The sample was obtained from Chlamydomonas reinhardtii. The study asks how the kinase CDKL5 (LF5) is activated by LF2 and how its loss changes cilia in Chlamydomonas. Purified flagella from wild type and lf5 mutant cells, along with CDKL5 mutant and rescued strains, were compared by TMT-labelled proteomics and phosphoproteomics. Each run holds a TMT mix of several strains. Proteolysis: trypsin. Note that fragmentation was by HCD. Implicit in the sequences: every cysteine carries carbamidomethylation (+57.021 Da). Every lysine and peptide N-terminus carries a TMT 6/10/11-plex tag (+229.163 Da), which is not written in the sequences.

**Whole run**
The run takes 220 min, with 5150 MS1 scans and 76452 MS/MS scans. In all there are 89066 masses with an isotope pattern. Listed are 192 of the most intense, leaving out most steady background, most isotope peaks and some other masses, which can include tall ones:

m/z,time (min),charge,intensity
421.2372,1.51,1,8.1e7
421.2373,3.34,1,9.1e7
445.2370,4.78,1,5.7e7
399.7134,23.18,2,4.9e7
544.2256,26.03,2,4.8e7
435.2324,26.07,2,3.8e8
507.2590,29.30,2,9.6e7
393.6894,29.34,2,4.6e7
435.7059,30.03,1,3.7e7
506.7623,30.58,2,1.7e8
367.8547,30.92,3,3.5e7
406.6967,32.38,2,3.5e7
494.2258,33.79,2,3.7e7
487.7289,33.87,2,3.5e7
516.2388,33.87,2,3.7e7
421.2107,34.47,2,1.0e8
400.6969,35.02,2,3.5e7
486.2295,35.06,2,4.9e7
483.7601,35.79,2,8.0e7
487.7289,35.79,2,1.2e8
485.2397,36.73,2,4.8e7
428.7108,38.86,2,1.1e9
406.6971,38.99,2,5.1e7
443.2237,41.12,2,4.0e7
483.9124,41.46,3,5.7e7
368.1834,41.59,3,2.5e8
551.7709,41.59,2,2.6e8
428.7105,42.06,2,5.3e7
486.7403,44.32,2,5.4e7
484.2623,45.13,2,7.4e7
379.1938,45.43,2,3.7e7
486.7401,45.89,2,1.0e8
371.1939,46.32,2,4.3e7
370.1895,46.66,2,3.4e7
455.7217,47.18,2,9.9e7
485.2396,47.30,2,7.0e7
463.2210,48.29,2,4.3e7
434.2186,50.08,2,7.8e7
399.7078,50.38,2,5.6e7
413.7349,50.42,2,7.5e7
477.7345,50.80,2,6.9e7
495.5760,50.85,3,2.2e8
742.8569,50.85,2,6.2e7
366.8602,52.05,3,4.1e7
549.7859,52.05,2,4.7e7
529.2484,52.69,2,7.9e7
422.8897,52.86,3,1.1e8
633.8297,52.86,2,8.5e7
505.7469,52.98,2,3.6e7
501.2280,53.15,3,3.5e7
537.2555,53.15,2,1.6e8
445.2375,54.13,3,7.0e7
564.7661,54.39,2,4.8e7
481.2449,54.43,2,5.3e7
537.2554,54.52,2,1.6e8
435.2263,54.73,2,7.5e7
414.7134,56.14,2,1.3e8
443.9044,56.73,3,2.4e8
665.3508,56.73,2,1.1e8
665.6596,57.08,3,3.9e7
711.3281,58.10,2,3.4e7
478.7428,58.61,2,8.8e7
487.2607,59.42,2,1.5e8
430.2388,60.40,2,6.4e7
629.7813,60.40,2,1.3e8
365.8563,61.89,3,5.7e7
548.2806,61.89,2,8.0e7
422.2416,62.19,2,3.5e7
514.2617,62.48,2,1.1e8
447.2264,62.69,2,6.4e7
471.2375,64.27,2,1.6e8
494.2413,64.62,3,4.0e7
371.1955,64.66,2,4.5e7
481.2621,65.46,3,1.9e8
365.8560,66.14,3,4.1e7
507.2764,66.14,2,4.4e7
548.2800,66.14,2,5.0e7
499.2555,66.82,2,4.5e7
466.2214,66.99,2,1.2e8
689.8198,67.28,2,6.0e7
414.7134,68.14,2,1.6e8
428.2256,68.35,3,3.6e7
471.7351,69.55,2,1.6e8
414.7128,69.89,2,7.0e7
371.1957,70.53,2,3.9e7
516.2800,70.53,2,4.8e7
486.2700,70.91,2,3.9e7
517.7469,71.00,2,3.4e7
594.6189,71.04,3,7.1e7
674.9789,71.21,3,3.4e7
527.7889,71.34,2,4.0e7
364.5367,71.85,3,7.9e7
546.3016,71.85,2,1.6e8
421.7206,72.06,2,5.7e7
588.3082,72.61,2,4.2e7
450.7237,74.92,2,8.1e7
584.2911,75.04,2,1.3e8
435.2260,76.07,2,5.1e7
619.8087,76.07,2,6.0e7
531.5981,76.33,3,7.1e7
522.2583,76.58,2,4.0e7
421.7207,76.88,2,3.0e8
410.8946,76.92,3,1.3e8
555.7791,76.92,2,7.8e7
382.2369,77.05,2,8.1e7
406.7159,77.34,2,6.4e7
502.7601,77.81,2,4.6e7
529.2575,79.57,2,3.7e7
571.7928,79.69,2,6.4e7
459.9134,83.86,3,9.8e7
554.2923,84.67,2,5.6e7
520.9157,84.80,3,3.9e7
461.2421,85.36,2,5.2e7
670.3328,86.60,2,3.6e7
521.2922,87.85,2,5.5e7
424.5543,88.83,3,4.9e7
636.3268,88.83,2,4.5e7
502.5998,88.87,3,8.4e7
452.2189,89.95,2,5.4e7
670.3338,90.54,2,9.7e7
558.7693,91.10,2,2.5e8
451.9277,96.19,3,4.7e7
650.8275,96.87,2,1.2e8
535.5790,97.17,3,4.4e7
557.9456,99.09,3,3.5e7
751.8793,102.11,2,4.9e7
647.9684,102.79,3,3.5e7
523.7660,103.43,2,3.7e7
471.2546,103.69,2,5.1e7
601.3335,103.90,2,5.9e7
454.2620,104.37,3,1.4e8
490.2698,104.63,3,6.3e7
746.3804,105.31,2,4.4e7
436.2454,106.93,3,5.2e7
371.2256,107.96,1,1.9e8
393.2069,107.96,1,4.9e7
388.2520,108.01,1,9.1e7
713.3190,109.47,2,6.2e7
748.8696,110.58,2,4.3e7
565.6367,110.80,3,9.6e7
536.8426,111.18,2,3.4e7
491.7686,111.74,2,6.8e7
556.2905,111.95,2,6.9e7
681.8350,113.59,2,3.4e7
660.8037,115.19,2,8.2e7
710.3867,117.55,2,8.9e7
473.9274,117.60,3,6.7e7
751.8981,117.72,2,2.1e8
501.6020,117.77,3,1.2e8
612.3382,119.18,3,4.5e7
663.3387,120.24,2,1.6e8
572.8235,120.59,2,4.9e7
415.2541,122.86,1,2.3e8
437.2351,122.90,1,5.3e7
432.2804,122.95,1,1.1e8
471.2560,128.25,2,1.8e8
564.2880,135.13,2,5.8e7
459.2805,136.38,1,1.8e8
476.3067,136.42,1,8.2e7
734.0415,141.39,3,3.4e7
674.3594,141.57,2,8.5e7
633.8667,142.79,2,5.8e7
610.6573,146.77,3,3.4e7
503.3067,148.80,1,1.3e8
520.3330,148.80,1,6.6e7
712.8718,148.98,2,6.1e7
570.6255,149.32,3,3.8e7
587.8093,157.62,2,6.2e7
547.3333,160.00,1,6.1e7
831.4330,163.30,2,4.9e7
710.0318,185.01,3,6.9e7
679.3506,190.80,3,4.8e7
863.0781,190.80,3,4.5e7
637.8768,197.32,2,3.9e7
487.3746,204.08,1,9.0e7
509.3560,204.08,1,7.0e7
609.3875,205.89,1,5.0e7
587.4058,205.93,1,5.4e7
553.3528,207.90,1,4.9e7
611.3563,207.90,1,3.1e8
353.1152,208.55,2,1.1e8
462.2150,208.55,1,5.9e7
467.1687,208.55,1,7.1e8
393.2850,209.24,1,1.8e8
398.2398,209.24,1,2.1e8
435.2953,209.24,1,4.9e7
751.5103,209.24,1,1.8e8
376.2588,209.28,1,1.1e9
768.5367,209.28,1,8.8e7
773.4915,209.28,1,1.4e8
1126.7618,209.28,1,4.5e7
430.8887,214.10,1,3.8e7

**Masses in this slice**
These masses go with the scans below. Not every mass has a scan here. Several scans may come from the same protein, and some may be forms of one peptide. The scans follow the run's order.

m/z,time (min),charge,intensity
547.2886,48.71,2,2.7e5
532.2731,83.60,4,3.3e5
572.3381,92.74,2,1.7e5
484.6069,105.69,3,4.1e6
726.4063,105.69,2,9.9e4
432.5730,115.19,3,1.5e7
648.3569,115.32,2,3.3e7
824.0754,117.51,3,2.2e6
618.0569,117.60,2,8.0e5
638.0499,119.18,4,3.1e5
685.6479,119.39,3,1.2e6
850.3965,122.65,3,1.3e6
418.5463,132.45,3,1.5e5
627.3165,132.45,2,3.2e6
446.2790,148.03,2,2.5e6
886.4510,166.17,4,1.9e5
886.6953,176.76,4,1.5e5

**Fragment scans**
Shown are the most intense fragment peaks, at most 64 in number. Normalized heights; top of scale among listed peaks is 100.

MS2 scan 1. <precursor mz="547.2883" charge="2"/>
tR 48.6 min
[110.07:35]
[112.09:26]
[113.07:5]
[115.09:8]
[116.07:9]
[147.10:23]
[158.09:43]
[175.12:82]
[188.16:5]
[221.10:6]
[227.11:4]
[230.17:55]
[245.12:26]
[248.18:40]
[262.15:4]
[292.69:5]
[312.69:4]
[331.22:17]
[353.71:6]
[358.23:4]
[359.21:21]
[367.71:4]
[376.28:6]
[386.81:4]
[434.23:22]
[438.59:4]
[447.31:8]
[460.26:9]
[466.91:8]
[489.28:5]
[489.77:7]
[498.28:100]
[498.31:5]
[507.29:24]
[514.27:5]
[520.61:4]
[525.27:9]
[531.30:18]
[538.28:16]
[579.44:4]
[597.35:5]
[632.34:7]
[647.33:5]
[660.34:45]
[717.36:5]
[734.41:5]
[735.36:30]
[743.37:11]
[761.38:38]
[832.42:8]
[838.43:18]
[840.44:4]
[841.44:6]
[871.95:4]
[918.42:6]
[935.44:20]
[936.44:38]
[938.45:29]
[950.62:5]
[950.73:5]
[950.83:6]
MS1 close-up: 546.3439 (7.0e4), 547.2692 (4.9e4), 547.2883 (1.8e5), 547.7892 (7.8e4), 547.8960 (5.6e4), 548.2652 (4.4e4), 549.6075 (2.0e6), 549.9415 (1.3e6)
Identified fragments: 175.12 [y(1)], 230.17 [whole tag], 660.34 [b(4)], 158.09 [y(1)-NH3], 761.38 [b(5)], 735.36 [y(7)], 245.12 [y(2)-NH3], 112.09 [imm. R-NH3], 434.23 [y(4)], 359.21 [b(1)], 531.30 [b(3)], 331.22 [a(1)], 538.28 [precursor-H2O++], 743.37 [b(5)-H2O], 460.26 [b(2)], 832.42 [b(6)], 632.34 [a(4)], 717.36 [y(7)-H2O], 262.15 [y(2)]
Best candidate: ETAETASR
Confidence in the match: almost certain
Close rivals: none close
From: PF6 protein (CHLRE_10g434400v5, Q9ATK5)

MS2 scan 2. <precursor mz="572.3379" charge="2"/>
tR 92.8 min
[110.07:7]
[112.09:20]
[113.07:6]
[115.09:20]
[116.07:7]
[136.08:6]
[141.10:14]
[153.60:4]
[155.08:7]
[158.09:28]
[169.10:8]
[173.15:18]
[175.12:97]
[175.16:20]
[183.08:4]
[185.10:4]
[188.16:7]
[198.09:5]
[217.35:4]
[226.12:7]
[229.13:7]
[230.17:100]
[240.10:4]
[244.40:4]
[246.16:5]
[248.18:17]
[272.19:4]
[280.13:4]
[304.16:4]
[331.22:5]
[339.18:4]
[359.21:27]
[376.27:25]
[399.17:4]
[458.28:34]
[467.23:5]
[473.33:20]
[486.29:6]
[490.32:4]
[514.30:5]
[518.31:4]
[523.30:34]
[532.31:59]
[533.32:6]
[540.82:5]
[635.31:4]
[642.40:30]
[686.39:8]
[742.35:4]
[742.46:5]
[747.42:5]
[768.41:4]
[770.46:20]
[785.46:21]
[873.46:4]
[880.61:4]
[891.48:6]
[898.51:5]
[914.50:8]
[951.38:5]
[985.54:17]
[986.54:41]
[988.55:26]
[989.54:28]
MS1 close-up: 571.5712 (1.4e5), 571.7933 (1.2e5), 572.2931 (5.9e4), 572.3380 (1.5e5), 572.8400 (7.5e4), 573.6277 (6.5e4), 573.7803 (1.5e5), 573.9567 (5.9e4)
Identified fragments: 230.17 [whole tag], 175.12 [y(1)], 458.28 [b(2)], 642.40 [b(4)], 158.09 [y(1)-NH3], 359.21 [b(1)], 785.46 [y(7)], 770.46 [b(5)], 112.09 [imm. R-NH3], 686.39 [y(6)], 229.13 [y(2)-NH3], 331.22 [a(1)], 246.16 [y(2)], 742.46 [a(5)], 898.51 [b(6)]
Best candidate: EVLAQQAR
Confidence in the match: almost certain
Close rivals: none close
From: PF6 protein (CHLRE_10g434400v5, Q9ATK5)

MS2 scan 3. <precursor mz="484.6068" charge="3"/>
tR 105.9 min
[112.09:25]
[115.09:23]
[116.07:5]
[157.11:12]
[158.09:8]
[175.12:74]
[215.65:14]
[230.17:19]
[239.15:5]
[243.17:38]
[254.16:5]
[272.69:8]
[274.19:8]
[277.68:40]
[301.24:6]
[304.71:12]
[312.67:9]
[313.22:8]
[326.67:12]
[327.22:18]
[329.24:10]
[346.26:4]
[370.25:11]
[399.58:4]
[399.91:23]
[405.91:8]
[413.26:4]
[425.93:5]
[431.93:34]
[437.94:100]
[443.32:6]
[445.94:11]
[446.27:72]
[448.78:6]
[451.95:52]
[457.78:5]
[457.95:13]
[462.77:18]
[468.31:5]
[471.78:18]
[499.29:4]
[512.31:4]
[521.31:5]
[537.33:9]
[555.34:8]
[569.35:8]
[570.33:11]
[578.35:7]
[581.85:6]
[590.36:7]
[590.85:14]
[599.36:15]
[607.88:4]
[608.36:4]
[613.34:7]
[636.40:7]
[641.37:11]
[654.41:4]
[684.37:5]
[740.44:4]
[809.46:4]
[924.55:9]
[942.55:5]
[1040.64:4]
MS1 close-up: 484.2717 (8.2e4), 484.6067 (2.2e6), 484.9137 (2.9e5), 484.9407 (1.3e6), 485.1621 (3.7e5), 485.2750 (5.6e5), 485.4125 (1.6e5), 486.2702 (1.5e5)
Identified fragments: 175.12 [y(1)], 451.95 [precursor-H3PO4+++], 277.68 [b(3)-H3PO4++], 243.17 [b(2)++], 112.09 [imm. R-NH3], 230.17 [whole tag], 462.77 [b(7)-H3PO4++], 327.22 [b(4)-H3PO4++], 215.65 [y(3)++], 326.67 [b(3)++], 157.11 [y(1)-H2O], 329.24 [b(1)], 924.55 [b(7)-H3PO4], 158.09 [y(1)-NH3], 613.34 [y(5)-NH3], 590.36 [b(9)-H3PO4++], 301.24 [a(1)], 468.31 [b(2)-NH3], 684.37 [y(6)-NH3], 413.26 [y(3)-NH3], 512.31 [b(8)-H3PO4++]
Best candidate: VRS(+79.97)VAAEVRR
Confidence in the match: almost certain
Close rivals: none close
From: PF6 protein (CHLRE_10g434400v5, Q9ATK5)

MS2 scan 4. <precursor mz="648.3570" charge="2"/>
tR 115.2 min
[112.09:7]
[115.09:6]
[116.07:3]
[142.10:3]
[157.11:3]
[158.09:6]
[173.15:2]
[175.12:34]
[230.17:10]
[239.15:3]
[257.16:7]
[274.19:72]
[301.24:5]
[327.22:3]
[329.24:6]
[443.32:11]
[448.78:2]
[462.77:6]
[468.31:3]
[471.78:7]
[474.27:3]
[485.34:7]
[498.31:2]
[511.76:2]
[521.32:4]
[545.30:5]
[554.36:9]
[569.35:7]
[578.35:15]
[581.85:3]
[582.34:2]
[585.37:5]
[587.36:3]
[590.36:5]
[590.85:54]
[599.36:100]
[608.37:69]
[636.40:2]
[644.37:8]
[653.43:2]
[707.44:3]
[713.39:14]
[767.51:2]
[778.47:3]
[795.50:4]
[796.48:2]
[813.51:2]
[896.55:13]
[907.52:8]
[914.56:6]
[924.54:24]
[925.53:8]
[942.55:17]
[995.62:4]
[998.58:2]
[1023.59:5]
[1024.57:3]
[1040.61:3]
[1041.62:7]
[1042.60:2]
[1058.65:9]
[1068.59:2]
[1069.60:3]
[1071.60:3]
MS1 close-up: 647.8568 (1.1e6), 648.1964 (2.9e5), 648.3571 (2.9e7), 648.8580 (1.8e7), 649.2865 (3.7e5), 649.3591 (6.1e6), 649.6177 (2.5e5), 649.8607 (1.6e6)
Identified fragments: 599.36 [precursor-H3PO4++], 274.19 [y(2)], 175.12 [y(1)], 924.54 [b(7)-H3PO4], 713.39 [y(7)-H3PO4], 230.17 [whole tag], 554.36 [b(3)-H3PO4], 644.37 [y(6)], 485.34 [b(2)], 112.09 [imm. R-NH3], 257.16 [y(2)-NH3], 462.77 [b(7)-H3PO4++], 158.09 [y(1)-NH3], 329.24 [b(1)], 301.24 [a(1)], 545.30 [y(5)], 795.50 [b(6)-H3PO4], 468.31 [b(2)-NH3], 157.11 [y(1)-H2O], 327.22 [b(4)-H3PO4++], 474.27 [y(4)], 511.76 [b(7)++], 653.43 [b(4)-H3PO4]
Best candidate: VRS(+79.97)VAAEVR
Confidence in the match: almost certain
Close rivals: none close
From: PF6 protein (CHLRE_10g434400v5, Q9ATK5)

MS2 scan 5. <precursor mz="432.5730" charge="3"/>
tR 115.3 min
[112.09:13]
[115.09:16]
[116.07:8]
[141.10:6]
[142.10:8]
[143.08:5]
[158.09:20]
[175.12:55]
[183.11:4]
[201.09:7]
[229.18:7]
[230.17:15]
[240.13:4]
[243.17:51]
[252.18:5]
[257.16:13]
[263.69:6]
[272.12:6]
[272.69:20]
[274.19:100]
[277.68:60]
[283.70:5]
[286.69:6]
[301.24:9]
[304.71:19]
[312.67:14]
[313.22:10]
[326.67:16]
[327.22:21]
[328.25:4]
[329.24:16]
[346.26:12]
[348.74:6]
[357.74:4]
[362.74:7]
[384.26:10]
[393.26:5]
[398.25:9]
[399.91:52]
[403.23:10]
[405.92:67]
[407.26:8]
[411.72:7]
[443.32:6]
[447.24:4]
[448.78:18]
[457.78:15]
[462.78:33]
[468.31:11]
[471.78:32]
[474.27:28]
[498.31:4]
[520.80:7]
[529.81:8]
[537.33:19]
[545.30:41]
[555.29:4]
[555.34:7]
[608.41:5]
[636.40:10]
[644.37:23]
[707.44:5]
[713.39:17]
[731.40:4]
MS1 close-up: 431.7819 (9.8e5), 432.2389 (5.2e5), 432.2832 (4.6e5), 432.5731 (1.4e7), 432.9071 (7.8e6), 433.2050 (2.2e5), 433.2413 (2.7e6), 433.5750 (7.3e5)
Same neutral mass as scan 4, in a different charge state and at about the same time. Shared peaks include scan 4's b(1), y(1), y(2), y(4), y(5) and y(6).
Identified fragments: 274.19 [y(2)], 277.68 [b(3)-H3PO4++], 175.12 [y(1)], 399.91 [precursor-H3PO4+++], 243.17 [b(2)++], 545.30 [y(5)], 462.78 [b(7)-H3PO4++], 474.27 [y(4)], 644.37 [y(6)], 327.22 [b(4)-H3PO4++], 158.09 [y(1)-NH3], 713.39 [y(7)-H3PO4], 329.24 [b(1)], 115.09 [int(AA-CO)], 326.67 [b(3)++], 230.17 [whole tag], 112.09 [imm. R-NH3], 257.16 [y(2)-NH3], 468.31 [b(2)-NH3], 403.23 [y(3)], 301.24 [a(1)], 398.25 [b(6)-H3PO4++], 411.72 [b(5)++], 201.09 [int(AE)], 362.74 [b(5)-H3PO4++], 272.12 [int(AAE)], 143.08 [int(AA)], 447.24 [b(6)++]
Best candidate: VRS(+79.97)VAAEVR
Confidence in the match: almost certain
Close rivals: none close
From: PF6 protein (CHLRE_10g434400v5, Q9ATK5)

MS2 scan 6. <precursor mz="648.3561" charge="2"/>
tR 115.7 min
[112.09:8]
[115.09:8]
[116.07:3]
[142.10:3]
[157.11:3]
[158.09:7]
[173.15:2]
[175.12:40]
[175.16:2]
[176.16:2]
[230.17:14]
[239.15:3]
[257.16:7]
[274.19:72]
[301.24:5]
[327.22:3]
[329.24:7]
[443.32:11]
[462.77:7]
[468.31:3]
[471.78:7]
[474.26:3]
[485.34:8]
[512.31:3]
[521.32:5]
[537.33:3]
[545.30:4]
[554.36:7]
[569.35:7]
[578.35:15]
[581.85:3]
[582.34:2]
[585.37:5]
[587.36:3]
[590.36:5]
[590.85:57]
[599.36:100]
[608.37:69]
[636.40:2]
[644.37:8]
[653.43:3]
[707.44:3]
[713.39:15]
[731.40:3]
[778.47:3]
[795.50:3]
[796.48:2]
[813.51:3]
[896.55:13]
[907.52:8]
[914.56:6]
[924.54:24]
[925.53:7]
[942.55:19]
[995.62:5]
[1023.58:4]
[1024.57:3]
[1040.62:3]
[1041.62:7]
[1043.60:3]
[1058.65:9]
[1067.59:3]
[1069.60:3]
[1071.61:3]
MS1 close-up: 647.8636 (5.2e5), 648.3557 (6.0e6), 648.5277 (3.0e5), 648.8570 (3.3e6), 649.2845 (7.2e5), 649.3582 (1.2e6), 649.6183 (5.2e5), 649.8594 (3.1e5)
Same neutral mass as scan 5, at another charge and at about the same time. Shared peaks include scan 5's b(1), y(1), y(2), y(4), y(5) and y(6).
Identified fragments: 599.36 [precursor-H3PO4++], 274.19 [y(2)], 175.12 [y(1)], 924.54 [b(7)-H3PO4], 713.39 [y(7)-H3PO4], 230.17 [whole tag], 485.34 [b(2)], 644.37 [y(6)], 112.09 [imm. R-NH3], 158.09 [y(1)-NH3], 554.36 [b(3)-H3PO4], 462.77 [b(7)-H3PO4++], 257.16 [y(2)-NH3], 329.24 [b(1)], 301.24 [a(1)], 545.30 [y(5)], 474.26 [y(4)], 653.43 [b(4)-H3PO4], 157.11 [y(1)-H2O], 512.31 [b(8)-H3PO4++], 795.50 [b(6)-H3PO4], 327.22 [b(4)-H3PO4++], 468.31 [b(2)-NH3]
Best candidate: VRS(+79.97)VAAEVR
Confidence in the match: almost certain
Close rivals: none close
From: PF6 protein (CHLRE_10g434400v5, Q9ATK5)

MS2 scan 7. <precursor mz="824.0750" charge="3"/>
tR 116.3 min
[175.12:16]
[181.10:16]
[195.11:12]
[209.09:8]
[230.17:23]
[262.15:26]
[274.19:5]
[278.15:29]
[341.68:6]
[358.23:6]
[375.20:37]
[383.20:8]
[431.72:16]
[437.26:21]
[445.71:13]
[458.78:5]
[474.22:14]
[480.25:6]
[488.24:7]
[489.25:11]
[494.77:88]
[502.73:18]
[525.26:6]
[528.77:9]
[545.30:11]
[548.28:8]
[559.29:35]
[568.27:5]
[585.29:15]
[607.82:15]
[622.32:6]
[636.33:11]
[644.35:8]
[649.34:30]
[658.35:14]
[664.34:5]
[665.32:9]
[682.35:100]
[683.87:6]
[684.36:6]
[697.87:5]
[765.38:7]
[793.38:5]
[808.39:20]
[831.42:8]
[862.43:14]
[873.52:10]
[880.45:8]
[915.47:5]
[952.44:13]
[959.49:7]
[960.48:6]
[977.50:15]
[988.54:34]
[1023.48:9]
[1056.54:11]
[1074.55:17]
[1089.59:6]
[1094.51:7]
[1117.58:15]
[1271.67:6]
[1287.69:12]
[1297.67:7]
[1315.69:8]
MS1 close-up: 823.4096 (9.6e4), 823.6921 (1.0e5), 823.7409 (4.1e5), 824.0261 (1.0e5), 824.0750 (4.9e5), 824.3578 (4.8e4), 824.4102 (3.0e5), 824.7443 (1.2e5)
Identified fragments: 682.35 [y(6)], 494.77 [b(6)++], 559.29 [b(7)++], 988.54 [b(6)], 649.34 [b(9)-H3PO4++], 262.15 [y(2)], 230.17 [whole tag], 437.26 [b(5)++], 1074.55 [y(10)], 175.12 [y(1)], 1117.58 [b(7)], 585.29 [y(5)], 977.50 [y(9)], 607.82 [b(8)++], 862.43 [y(8)-H2O], 195.11 [int(PP)], 489.25 [y(9)++], 1056.54 [y(10)-H2O], 873.52 [b(5)], 665.32 [y(6)-NH3], 528.77 [y(10)-H2O++], 880.45 [y(8)], 383.20 [y(7)-H2O++], 1297.67 [b(9)-H3PO4], 765.38 [y(7)-H2O], 959.49 [y(9)-H2O], 488.24 [y(4)], 960.48 [y(9)-NH3], 480.25 [y(9)-H2O++], 341.68 [y(6)++], 1089.59 [a(7)], 664.34 [y(6)-H2O], 568.27 [y(5)-NH3], 697.87 [b(10)-H3PO4++]
Best candidate: GKGGDDEPT(+79.97)PPPTPPPESR picked at isotope +1
Confidence in the match: highly likely
Close rivals: none close
From: PF6 protein (CHLRE_10g434400v5, Q9ATK5)

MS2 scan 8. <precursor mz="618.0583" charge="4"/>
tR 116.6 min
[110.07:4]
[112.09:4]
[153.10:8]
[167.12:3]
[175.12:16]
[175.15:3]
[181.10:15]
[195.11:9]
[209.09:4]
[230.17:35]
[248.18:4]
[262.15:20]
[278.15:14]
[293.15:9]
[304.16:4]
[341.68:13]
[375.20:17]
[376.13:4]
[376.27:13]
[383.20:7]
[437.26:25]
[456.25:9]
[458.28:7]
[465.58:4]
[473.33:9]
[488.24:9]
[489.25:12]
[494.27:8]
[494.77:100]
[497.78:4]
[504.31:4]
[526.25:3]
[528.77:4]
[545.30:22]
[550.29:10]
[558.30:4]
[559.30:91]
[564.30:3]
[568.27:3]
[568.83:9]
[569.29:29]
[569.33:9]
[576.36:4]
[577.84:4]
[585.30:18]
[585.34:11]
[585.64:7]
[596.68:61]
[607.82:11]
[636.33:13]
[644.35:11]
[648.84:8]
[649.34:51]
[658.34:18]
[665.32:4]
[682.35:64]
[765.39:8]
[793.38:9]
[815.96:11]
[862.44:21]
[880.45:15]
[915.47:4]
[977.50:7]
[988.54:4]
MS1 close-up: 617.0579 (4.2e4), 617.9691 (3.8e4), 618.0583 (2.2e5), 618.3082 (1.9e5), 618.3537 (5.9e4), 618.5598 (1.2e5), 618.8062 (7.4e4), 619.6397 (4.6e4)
Identified fragments: 494.77 [b(6)++], 559.30 [b(7)++], 682.35 [y(6)], 649.34 [b(9)-H3PO4++], 230.17 [whole tag], 437.26 [b(5)++], 862.44 [y(8)-H2O], 262.15 [y(2)], 585.30 [y(5)], 175.12 [y(1)], 880.45 [y(8)], 341.68 [y(6)++], 489.25 [y(9)++], 607.82 [b(8)++], 550.29 [b(7)-H2O++], 488.24 [y(4)], 195.11 [int(PP)], 293.15 [y(5)++], 765.39 [y(7)-H2O], 977.50 [y(9)], 383.20 [y(7)-H2O++], 376.13 [int(PT(+79.97)P)], 988.54 [b(6)], 112.09 [imm. R-NH3], 665.32 [y(6)-NH3], 528.77 [y(10)-H2O++], 568.27 [y(5)-NH3], 167.12 [int(PP-CO)]
Best candidate: GKGGDDEPT(+79.97)PPPTPPPESR
Confidence in the match: highly likely
Close rivals: none close
From: PF6 protein (CHLRE_10g434400v5, Q9ATK5)

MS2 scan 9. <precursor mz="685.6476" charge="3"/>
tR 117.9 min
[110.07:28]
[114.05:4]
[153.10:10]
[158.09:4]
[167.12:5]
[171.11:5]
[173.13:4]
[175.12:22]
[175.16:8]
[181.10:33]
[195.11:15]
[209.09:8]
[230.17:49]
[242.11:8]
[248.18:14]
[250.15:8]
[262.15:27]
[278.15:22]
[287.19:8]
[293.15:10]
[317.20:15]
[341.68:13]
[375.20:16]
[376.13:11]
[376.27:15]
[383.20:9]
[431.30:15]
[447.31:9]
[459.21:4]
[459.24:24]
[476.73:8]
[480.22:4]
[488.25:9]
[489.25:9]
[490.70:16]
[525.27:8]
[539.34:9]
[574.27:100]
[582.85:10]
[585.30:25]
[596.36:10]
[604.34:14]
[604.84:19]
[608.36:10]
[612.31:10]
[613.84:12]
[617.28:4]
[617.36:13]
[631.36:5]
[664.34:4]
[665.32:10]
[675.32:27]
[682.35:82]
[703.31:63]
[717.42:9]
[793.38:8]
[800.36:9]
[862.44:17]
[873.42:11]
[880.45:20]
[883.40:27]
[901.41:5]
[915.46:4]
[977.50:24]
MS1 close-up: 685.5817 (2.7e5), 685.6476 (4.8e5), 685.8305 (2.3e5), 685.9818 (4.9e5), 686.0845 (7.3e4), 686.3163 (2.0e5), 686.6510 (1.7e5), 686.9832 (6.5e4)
Compared with scan 8, the neutral mass is about 414.28 Da lighter. Recurring here: scan 8's y(4), y(5), y(5)++, y(6), y(6)++, y(8), y(9) and y(9)++. Moved by the same mass: scan 8's b(6) to 574.27 (b(4) here).
Identified fragments: 574.27 [b(4)], 682.35 [y(6)], 703.31 [b(5)], 230.17 [whole tag], 262.15 [y(2)], 675.32 [a(5)], 883.40 [b(7)-H3PO4], 585.30 [y(5)], 459.24 [b(3)], 977.50 [y(9)], 175.12 [y(1)], 880.45 [y(8)], 862.44 [y(8)-H2O], 195.11 [int(PP)], 341.68 [y(6)++], 376.13 [int(PT(+79.97)P)], 293.15 [y(5)++], 665.32 [y(6)-NH3], 800.36 [b(6)], 383.20 [y(7)-H2O++], 489.25 [y(9)++], 488.25 [y(4)], 287.19 [b(1)], 167.12 [int(PP-CO)], 158.09 [y(1)-NH3], 664.34 [y(6)-H2O]
Best candidate: GGDDEPT(+79.97)PPPTPPPESR
Confidence in the match: almost certain
Close rivals: none close
From: PF6 protein (CHLRE_10g434400v5, Q9ATK5)

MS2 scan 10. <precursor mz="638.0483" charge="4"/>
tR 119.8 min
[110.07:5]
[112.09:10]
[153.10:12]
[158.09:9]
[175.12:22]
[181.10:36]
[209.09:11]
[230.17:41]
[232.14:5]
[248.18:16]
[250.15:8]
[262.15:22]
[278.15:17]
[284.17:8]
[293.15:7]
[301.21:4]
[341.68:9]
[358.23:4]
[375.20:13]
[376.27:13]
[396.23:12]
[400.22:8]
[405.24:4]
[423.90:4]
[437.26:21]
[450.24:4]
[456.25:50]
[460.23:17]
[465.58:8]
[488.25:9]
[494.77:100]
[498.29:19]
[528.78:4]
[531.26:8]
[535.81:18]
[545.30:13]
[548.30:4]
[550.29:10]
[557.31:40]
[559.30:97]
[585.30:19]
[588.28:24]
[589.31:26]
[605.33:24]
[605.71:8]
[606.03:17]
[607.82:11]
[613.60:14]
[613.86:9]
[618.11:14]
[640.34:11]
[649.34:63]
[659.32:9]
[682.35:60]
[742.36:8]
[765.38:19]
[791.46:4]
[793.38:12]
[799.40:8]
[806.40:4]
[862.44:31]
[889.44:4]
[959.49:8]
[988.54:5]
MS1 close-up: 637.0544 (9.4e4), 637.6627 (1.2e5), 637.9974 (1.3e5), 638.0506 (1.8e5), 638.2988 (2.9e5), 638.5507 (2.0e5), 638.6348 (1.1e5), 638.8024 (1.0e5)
Compared with scan 8, this peptide measures about 79.96 Da heavier. Recurring here: scan 8's b(8)++, y(1), y(2), y(4), y(5), y(5)++, y(6) and y(6)++.
Identified fragments: 494.77 [b(6)++], 559.30 [b(7)++], 649.34 [b(9)-H3PO4++], 682.35 [y(6)], 230.17 [whole tag], 862.44 [y(8)-H3PO4], 175.12 [y(1)], 262.15 [y(2)], 437.26 [b(5)++], 585.30 [y(5)], 765.38 [y(7)-H3PO4], 607.82 [b(8)++], 550.29 [b(7)-H2O++], 112.09 [imm. R-NH3], 341.68 [y(6)++], 488.25 [y(4)], 158.09 [y(1)-NH3], 959.49 [y(9)-H3PO4], 293.15 [y(5)++], 988.54 [b(6)], 528.78 [y(10)-H3PO4++]
Best candidate: GKGGDDEPT(+79.97)PPPT(+79.97)PPPESR
Confidence in the match: almost certain
Close rivals: none close
From: PF6 protein (CHLRE_10g434400v5, Q9ATK5)

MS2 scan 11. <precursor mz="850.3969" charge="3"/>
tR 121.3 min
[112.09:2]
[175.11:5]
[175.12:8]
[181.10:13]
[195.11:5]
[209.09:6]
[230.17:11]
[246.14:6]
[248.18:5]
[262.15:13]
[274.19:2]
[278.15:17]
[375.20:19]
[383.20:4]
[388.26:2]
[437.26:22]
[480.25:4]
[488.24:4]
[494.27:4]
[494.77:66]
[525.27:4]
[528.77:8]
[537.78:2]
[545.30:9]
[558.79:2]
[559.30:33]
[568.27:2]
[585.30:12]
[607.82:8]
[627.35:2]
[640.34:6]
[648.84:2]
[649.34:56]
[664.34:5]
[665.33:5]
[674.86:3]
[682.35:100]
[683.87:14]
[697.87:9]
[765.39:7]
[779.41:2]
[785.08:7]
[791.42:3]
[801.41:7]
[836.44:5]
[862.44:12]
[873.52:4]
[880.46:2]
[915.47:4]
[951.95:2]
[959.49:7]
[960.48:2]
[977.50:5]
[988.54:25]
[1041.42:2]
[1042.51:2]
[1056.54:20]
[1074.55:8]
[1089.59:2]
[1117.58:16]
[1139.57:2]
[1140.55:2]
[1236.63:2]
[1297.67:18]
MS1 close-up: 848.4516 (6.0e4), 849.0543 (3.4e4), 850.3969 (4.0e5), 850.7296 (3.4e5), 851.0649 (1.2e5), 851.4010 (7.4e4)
The same neutral mass as scan 10, at another charge. The peaks in common include scan 10's b(6)++, b(7)++, b(8)++, y(1), y(2), y(4), y(5) and y(6).
Identified fragments: 682.35 [y(6)], 494.77 [b(6)++], 649.34 [b(9)-H3PO4++], 559.30 [b(7)++], 988.54 [b(6)], 437.26 [b(5)++], 1056.54 [y(10)-H3PO4], 1297.67 [b(9)-H3PO4], 1117.58 [b(7)], 262.15 [y(2)], 862.44 [y(8)-H3PO4], 585.30 [y(5)], 230.17 [whole tag], 697.87 [b(10)-H3PO4++], 175.12 [y(1)], 607.82 [b(8)++], 528.77 [y(10)-H3PO4++], 959.49 [y(9)-H3PO4], 765.39 [y(7)-H3PO4], 664.34 [y(6)-H2O], 665.33 [y(6)-NH3], 195.11 [int(PP)], 488.24 [y(4)], 873.52 [b(5)], 480.25 [y(9)-H3PO4++], 383.20 [y(7)-H3PO4++], 1089.59 [a(7)], 568.27 [y(5)-NH3], 112.09 [imm. R-NH3]
Best candidate: GKGGDDEPT(+79.97)PPPT(+79.97)PPPESR
Confidence in the match: almost certain
Close rivals: none close
From: PF6 protein (CHLRE_10g434400v5, Q9ATK5)

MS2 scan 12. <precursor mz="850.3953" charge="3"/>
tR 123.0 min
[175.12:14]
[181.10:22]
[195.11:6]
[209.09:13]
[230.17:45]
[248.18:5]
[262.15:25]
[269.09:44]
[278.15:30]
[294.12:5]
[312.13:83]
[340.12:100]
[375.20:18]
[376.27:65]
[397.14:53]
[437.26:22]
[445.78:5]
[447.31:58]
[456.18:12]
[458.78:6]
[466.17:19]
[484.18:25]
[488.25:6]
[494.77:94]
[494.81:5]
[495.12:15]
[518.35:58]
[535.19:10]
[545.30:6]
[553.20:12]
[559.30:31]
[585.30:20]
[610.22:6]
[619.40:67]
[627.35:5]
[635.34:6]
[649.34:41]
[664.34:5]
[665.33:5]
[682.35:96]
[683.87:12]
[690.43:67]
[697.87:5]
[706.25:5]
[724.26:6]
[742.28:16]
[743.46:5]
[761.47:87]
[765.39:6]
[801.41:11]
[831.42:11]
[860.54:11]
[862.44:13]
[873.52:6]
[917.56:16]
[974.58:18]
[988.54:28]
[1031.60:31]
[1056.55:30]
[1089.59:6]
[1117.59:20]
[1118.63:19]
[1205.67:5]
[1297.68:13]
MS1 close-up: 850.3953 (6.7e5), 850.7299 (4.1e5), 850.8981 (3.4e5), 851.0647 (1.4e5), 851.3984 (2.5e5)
The same neutral mass as scan 10, in a different charge state, but 3 min later. Shared peaks include scan 10's b(6), b(6)++, b(7)++, y(1), y(2), y(4), y(5) and y(6).
Identified fragments: 682.35 [y(6)], 494.77 [b(6)++], 230.17 [whole tag], 649.34 [b(9)-H3PO4++], 559.30 [b(7)++], 1056.55 [y(10)-H3PO4], 988.54 [b(6)], 262.15 [y(2)], 437.26 [b(5)++], 585.30 [y(5)], 1117.59 [b(7)], 175.12 [y(1)], 862.44 [y(8)-H3PO4], 1297.68 [b(9)-H3PO4], 488.25 [y(4)], 1089.59 [a(7)], 873.52 [b(5)], 765.39 [y(7)-H3PO4], 664.34 [y(6)-H2O], 665.33 [y(6)-NH3], 697.87 [b(10)-H3PO4++]
Best candidate: GKGGDDEPT(+79.97)PPPT(+79.97)PPPESR
Confidence in the match: almost certain
Close rivals: none close
From: PF6 protein (CHLRE_10g434400v5, Q9ATK5)

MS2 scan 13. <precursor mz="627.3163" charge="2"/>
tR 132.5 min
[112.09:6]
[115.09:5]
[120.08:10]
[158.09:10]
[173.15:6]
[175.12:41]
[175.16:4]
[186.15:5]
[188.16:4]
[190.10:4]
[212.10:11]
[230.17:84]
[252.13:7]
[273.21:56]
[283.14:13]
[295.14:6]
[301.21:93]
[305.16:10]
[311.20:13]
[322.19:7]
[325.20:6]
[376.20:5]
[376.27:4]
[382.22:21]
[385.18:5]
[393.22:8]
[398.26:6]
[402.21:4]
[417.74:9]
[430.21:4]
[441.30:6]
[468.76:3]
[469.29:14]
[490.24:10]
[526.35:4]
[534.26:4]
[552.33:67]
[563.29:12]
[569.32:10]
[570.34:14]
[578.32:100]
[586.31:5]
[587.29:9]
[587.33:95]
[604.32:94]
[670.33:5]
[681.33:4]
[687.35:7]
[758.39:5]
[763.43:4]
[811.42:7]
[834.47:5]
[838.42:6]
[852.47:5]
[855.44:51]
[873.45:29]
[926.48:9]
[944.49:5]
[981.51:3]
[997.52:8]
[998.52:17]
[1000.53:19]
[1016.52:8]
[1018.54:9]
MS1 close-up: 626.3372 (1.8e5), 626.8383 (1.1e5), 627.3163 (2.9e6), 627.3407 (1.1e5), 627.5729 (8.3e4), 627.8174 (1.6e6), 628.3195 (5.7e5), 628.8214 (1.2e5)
Identified fragments: 578.32 [precursor-H3PO4++], 604.32 [y(5)], 301.21 [b(1)], 230.17 [whole tag], 552.33 [b(4)-H3PO4], 273.21 [a(1)], 855.44 [y(8)-H3PO4], 175.12 [y(1)], 469.29 [b(3)], 283.14 [int(PNA)], 212.10 [int(PN)], 158.09 [y(1)-NH3], 305.16 [y(2)-NH3], 490.24 [y(4)-NH3], 120.08 [imm. F], 587.29 [y(5)-NH3], 393.22 [y(3)], 687.35 [y(6)-H3PO4], 322.19 [y(2)], 441.30 [a(3)], 398.26 [b(2)], 112.09 [imm. R-NH3], 834.47 [b(7)-H3PO4], 758.39 [y(7)-H3PO4], 376.20 [y(3)-NH3], 763.43 [b(6)-H3PO4], 430.21 [int(PNAF)]
Best candidate: APAT(+79.97)PNAFR
Confidence in the match: almost certain
Close rivals: none close
From: PF6 protein (CHLRE_10g434400v5, Q9ATK5)

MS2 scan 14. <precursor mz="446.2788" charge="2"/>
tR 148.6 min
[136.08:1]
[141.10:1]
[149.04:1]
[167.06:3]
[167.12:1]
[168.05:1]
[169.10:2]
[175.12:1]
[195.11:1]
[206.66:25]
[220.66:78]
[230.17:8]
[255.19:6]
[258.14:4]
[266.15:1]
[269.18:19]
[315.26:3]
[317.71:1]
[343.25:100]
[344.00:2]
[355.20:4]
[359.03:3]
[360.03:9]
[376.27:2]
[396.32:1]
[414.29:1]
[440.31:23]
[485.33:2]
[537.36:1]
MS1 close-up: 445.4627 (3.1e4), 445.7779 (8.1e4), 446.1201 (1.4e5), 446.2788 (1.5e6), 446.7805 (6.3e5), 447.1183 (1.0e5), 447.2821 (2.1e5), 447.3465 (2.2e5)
Identified fragments: 343.25 [b(1)], 440.31 [b(2)], 230.17 [whole tag], 258.14 [y(3)], 355.20 [y(4)], 315.26 [a(1)], 169.10 [int(PA)], 266.15 [int(PPA)], 537.36 [b(3)], 141.10 [int(PA-CO)], 195.11 [int(PP)], 167.12 [int(PP-CO)]
Best candidate: LPPPPAA
Confidence in the match: highly likely
Close rivals: none close
From: PF6 protein (CHLRE_10g434400v5, Q9ATK5)

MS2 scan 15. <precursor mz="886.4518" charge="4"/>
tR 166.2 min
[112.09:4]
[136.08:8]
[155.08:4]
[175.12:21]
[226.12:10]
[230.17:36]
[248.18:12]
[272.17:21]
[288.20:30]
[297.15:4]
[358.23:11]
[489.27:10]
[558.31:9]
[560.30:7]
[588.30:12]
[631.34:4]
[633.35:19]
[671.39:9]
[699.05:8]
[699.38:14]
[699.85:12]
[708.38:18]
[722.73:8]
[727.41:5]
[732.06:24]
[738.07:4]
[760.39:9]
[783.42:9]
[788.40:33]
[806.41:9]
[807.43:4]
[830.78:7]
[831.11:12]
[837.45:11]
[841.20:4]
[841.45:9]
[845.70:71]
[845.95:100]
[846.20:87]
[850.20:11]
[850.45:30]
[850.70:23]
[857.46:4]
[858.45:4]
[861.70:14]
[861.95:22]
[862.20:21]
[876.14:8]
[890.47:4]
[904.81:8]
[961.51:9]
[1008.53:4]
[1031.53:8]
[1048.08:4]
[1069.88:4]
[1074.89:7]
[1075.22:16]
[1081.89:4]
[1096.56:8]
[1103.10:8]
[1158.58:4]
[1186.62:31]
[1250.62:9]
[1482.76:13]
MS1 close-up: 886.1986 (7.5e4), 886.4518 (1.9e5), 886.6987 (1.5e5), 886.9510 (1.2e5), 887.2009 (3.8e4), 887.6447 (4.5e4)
Identified fragments: 230.17 [whole tag], 1186.62 [y(12)-CH4SO], 288.20 [y(2)], 861.95 [precursor-H3PO4++++ isotope], 175.12 [y(1)], 862.20 [precursor-H3PO4++++ 2nd isotope], 861.70 [precursor-H3PO4++++], 1482.76 [y(16)-CH4SO], 588.30 [b(9)++], 699.85 [b(12)-H3PO4++], 358.23 [b(1)], 226.12 [int(PGA)], 489.27 [b(2)], 760.39 [b(5)], 961.51 [y(9)-CH4SO], 1250.62 [y(12)], 136.08 [imm. Y], 560.30 [b(3)], 727.41 [y(7)-CH4SO], 890.47 [y(8)-CH4SO], 1158.58 [b(9)-NH3], 112.09 [imm. R-NH3], 631.34 [b(4)], 297.15 [int(PGAA)]
Best candidate: QMAAESTARPGS(+79.97)AAKPGAAPGAAYGM(+15.99)AVELR picked at isotope +1
Confidence in the match: highly likely
Close rivals: none close
From: PF6 protein (CHLRE_10g434400v5, Q9ATK5)

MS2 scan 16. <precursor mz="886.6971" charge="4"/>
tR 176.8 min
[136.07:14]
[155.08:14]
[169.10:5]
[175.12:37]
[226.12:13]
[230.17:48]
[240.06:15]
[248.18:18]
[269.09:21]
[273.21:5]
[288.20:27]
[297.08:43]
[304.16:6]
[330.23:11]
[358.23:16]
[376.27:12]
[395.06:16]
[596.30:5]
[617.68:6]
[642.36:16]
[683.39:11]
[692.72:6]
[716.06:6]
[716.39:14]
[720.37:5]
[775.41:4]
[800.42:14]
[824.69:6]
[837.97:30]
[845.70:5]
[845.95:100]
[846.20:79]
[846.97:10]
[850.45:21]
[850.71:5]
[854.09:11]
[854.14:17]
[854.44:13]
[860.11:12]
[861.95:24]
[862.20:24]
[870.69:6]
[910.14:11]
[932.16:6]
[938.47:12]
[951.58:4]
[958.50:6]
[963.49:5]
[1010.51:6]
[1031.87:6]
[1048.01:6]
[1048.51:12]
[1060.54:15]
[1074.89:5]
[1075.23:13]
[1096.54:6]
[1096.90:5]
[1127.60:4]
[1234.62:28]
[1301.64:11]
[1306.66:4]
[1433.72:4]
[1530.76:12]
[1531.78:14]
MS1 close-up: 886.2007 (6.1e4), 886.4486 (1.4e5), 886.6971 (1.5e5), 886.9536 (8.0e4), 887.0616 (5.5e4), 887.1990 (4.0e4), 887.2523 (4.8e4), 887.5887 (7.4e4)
Identified fragments: 230.17 [whole tag], 175.12 [y(1)], 1234.62 [y(12)], 288.20 [y(2)], 358.23 [b(1)], 1531.78 [y(16) isotope], 136.07 [imm. Y], 938.47 [y(8)], 1530.76 [y(16)], 860.11 [y(24)+++], 330.23 [a(1)], 596.30 [b(9)++], 775.41 [y(7)], 1127.60 [b(9)-CH4SO], 1433.72 [y(15)]
Best candidate: QM(+15.99)AAESTARPGS(+79.97)AAKPGAAPGAAYGMAVELR picked at isotope +2
Confidence in the match: about even
Close rivals: QM(+15.99)AAES(+79.97)TARPGSAAKPGAAPGAAYGMAVELR picked at isotope +2 (less likely); QM(+15.99)AAEST(+79.97)ARPGSAAKPGAAPGAAYGMAVELR picked at isotope +2 (less likely)
The peaks do not settle the modification site.
From: PF6 protein (CHLRE_10g434400v5, Q9ATK5)

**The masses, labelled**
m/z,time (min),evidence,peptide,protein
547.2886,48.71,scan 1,ETAETASR,PF6 protein (Q9ATK5)
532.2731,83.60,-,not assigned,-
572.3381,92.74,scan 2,EVLAQQAR,PF6 protein (Q9ATK5)
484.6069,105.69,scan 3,VRS(+79.97)VAAEVRR,PF6 protein (Q9ATK5)
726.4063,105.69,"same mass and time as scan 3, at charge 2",VRS(+79.97)VAAEVRR,PF6 protein (Q9ATK5)
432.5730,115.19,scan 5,VRS(+79.97)VAAEVR,PF6 protein (Q9ATK5)
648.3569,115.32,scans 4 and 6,VRS(+79.97)VAAEVR,PF6 protein (Q9ATK5)
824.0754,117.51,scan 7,GKGGDDEPT(+79.97)PPPTPPPESR picked at isotope +1,PF6 protein (Q9ATK5)
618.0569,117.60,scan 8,GKGGDDEPT(+79.97)PPPTPPPESR,PF6 protein (Q9ATK5)
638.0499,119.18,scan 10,GKGGDDEPT(+79.97)PPPT(+79.97)PPPESR,PF6 protein (Q9ATK5)
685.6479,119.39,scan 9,GGDDEPT(+79.97)PPPTPPPESR,PF6 protein (Q9ATK5)
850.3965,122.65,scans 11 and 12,GKGGDDEPT(+79.97)PPPT(+79.97)PPPESR,PF6 protein (Q9ATK5)
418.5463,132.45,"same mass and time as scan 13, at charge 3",APAT(+79.97)PNAFR,PF6 protein (Q9ATK5)
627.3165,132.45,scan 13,APAT(+79.97)PNAFR,PF6 protein (Q9ATK5)
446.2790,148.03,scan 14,LPPPPAA,PF6 protein (Q9ATK5)
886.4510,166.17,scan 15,QMAAESTARPGS(+79.97)AAKPGAAPGAAYGM(+15.99)AVELR picked at isotope +1,PF6 protein (Q9ATK5)
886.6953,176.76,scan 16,QM(+15.99)AAESTARPGS(+79.97)AAKPGAAPGAAYGMAVELR picked at isotope +2 (site uncertain),PF6 protein (Q9ATK5)

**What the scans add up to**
- Scans 1, 2, 3, 4, 5, 6, 7, 8, 9, 10, 11, 12, 13, 14, 15 and 16: 9 peptides of PF6 protein (CHLRE_10g434400v5, Q9ATK5). These scans cover residues 235-242, 458-464, 1128-1136, 1247-1265, 1651-1681, 1796-1803 and 1849-1858 of its 2301 residues.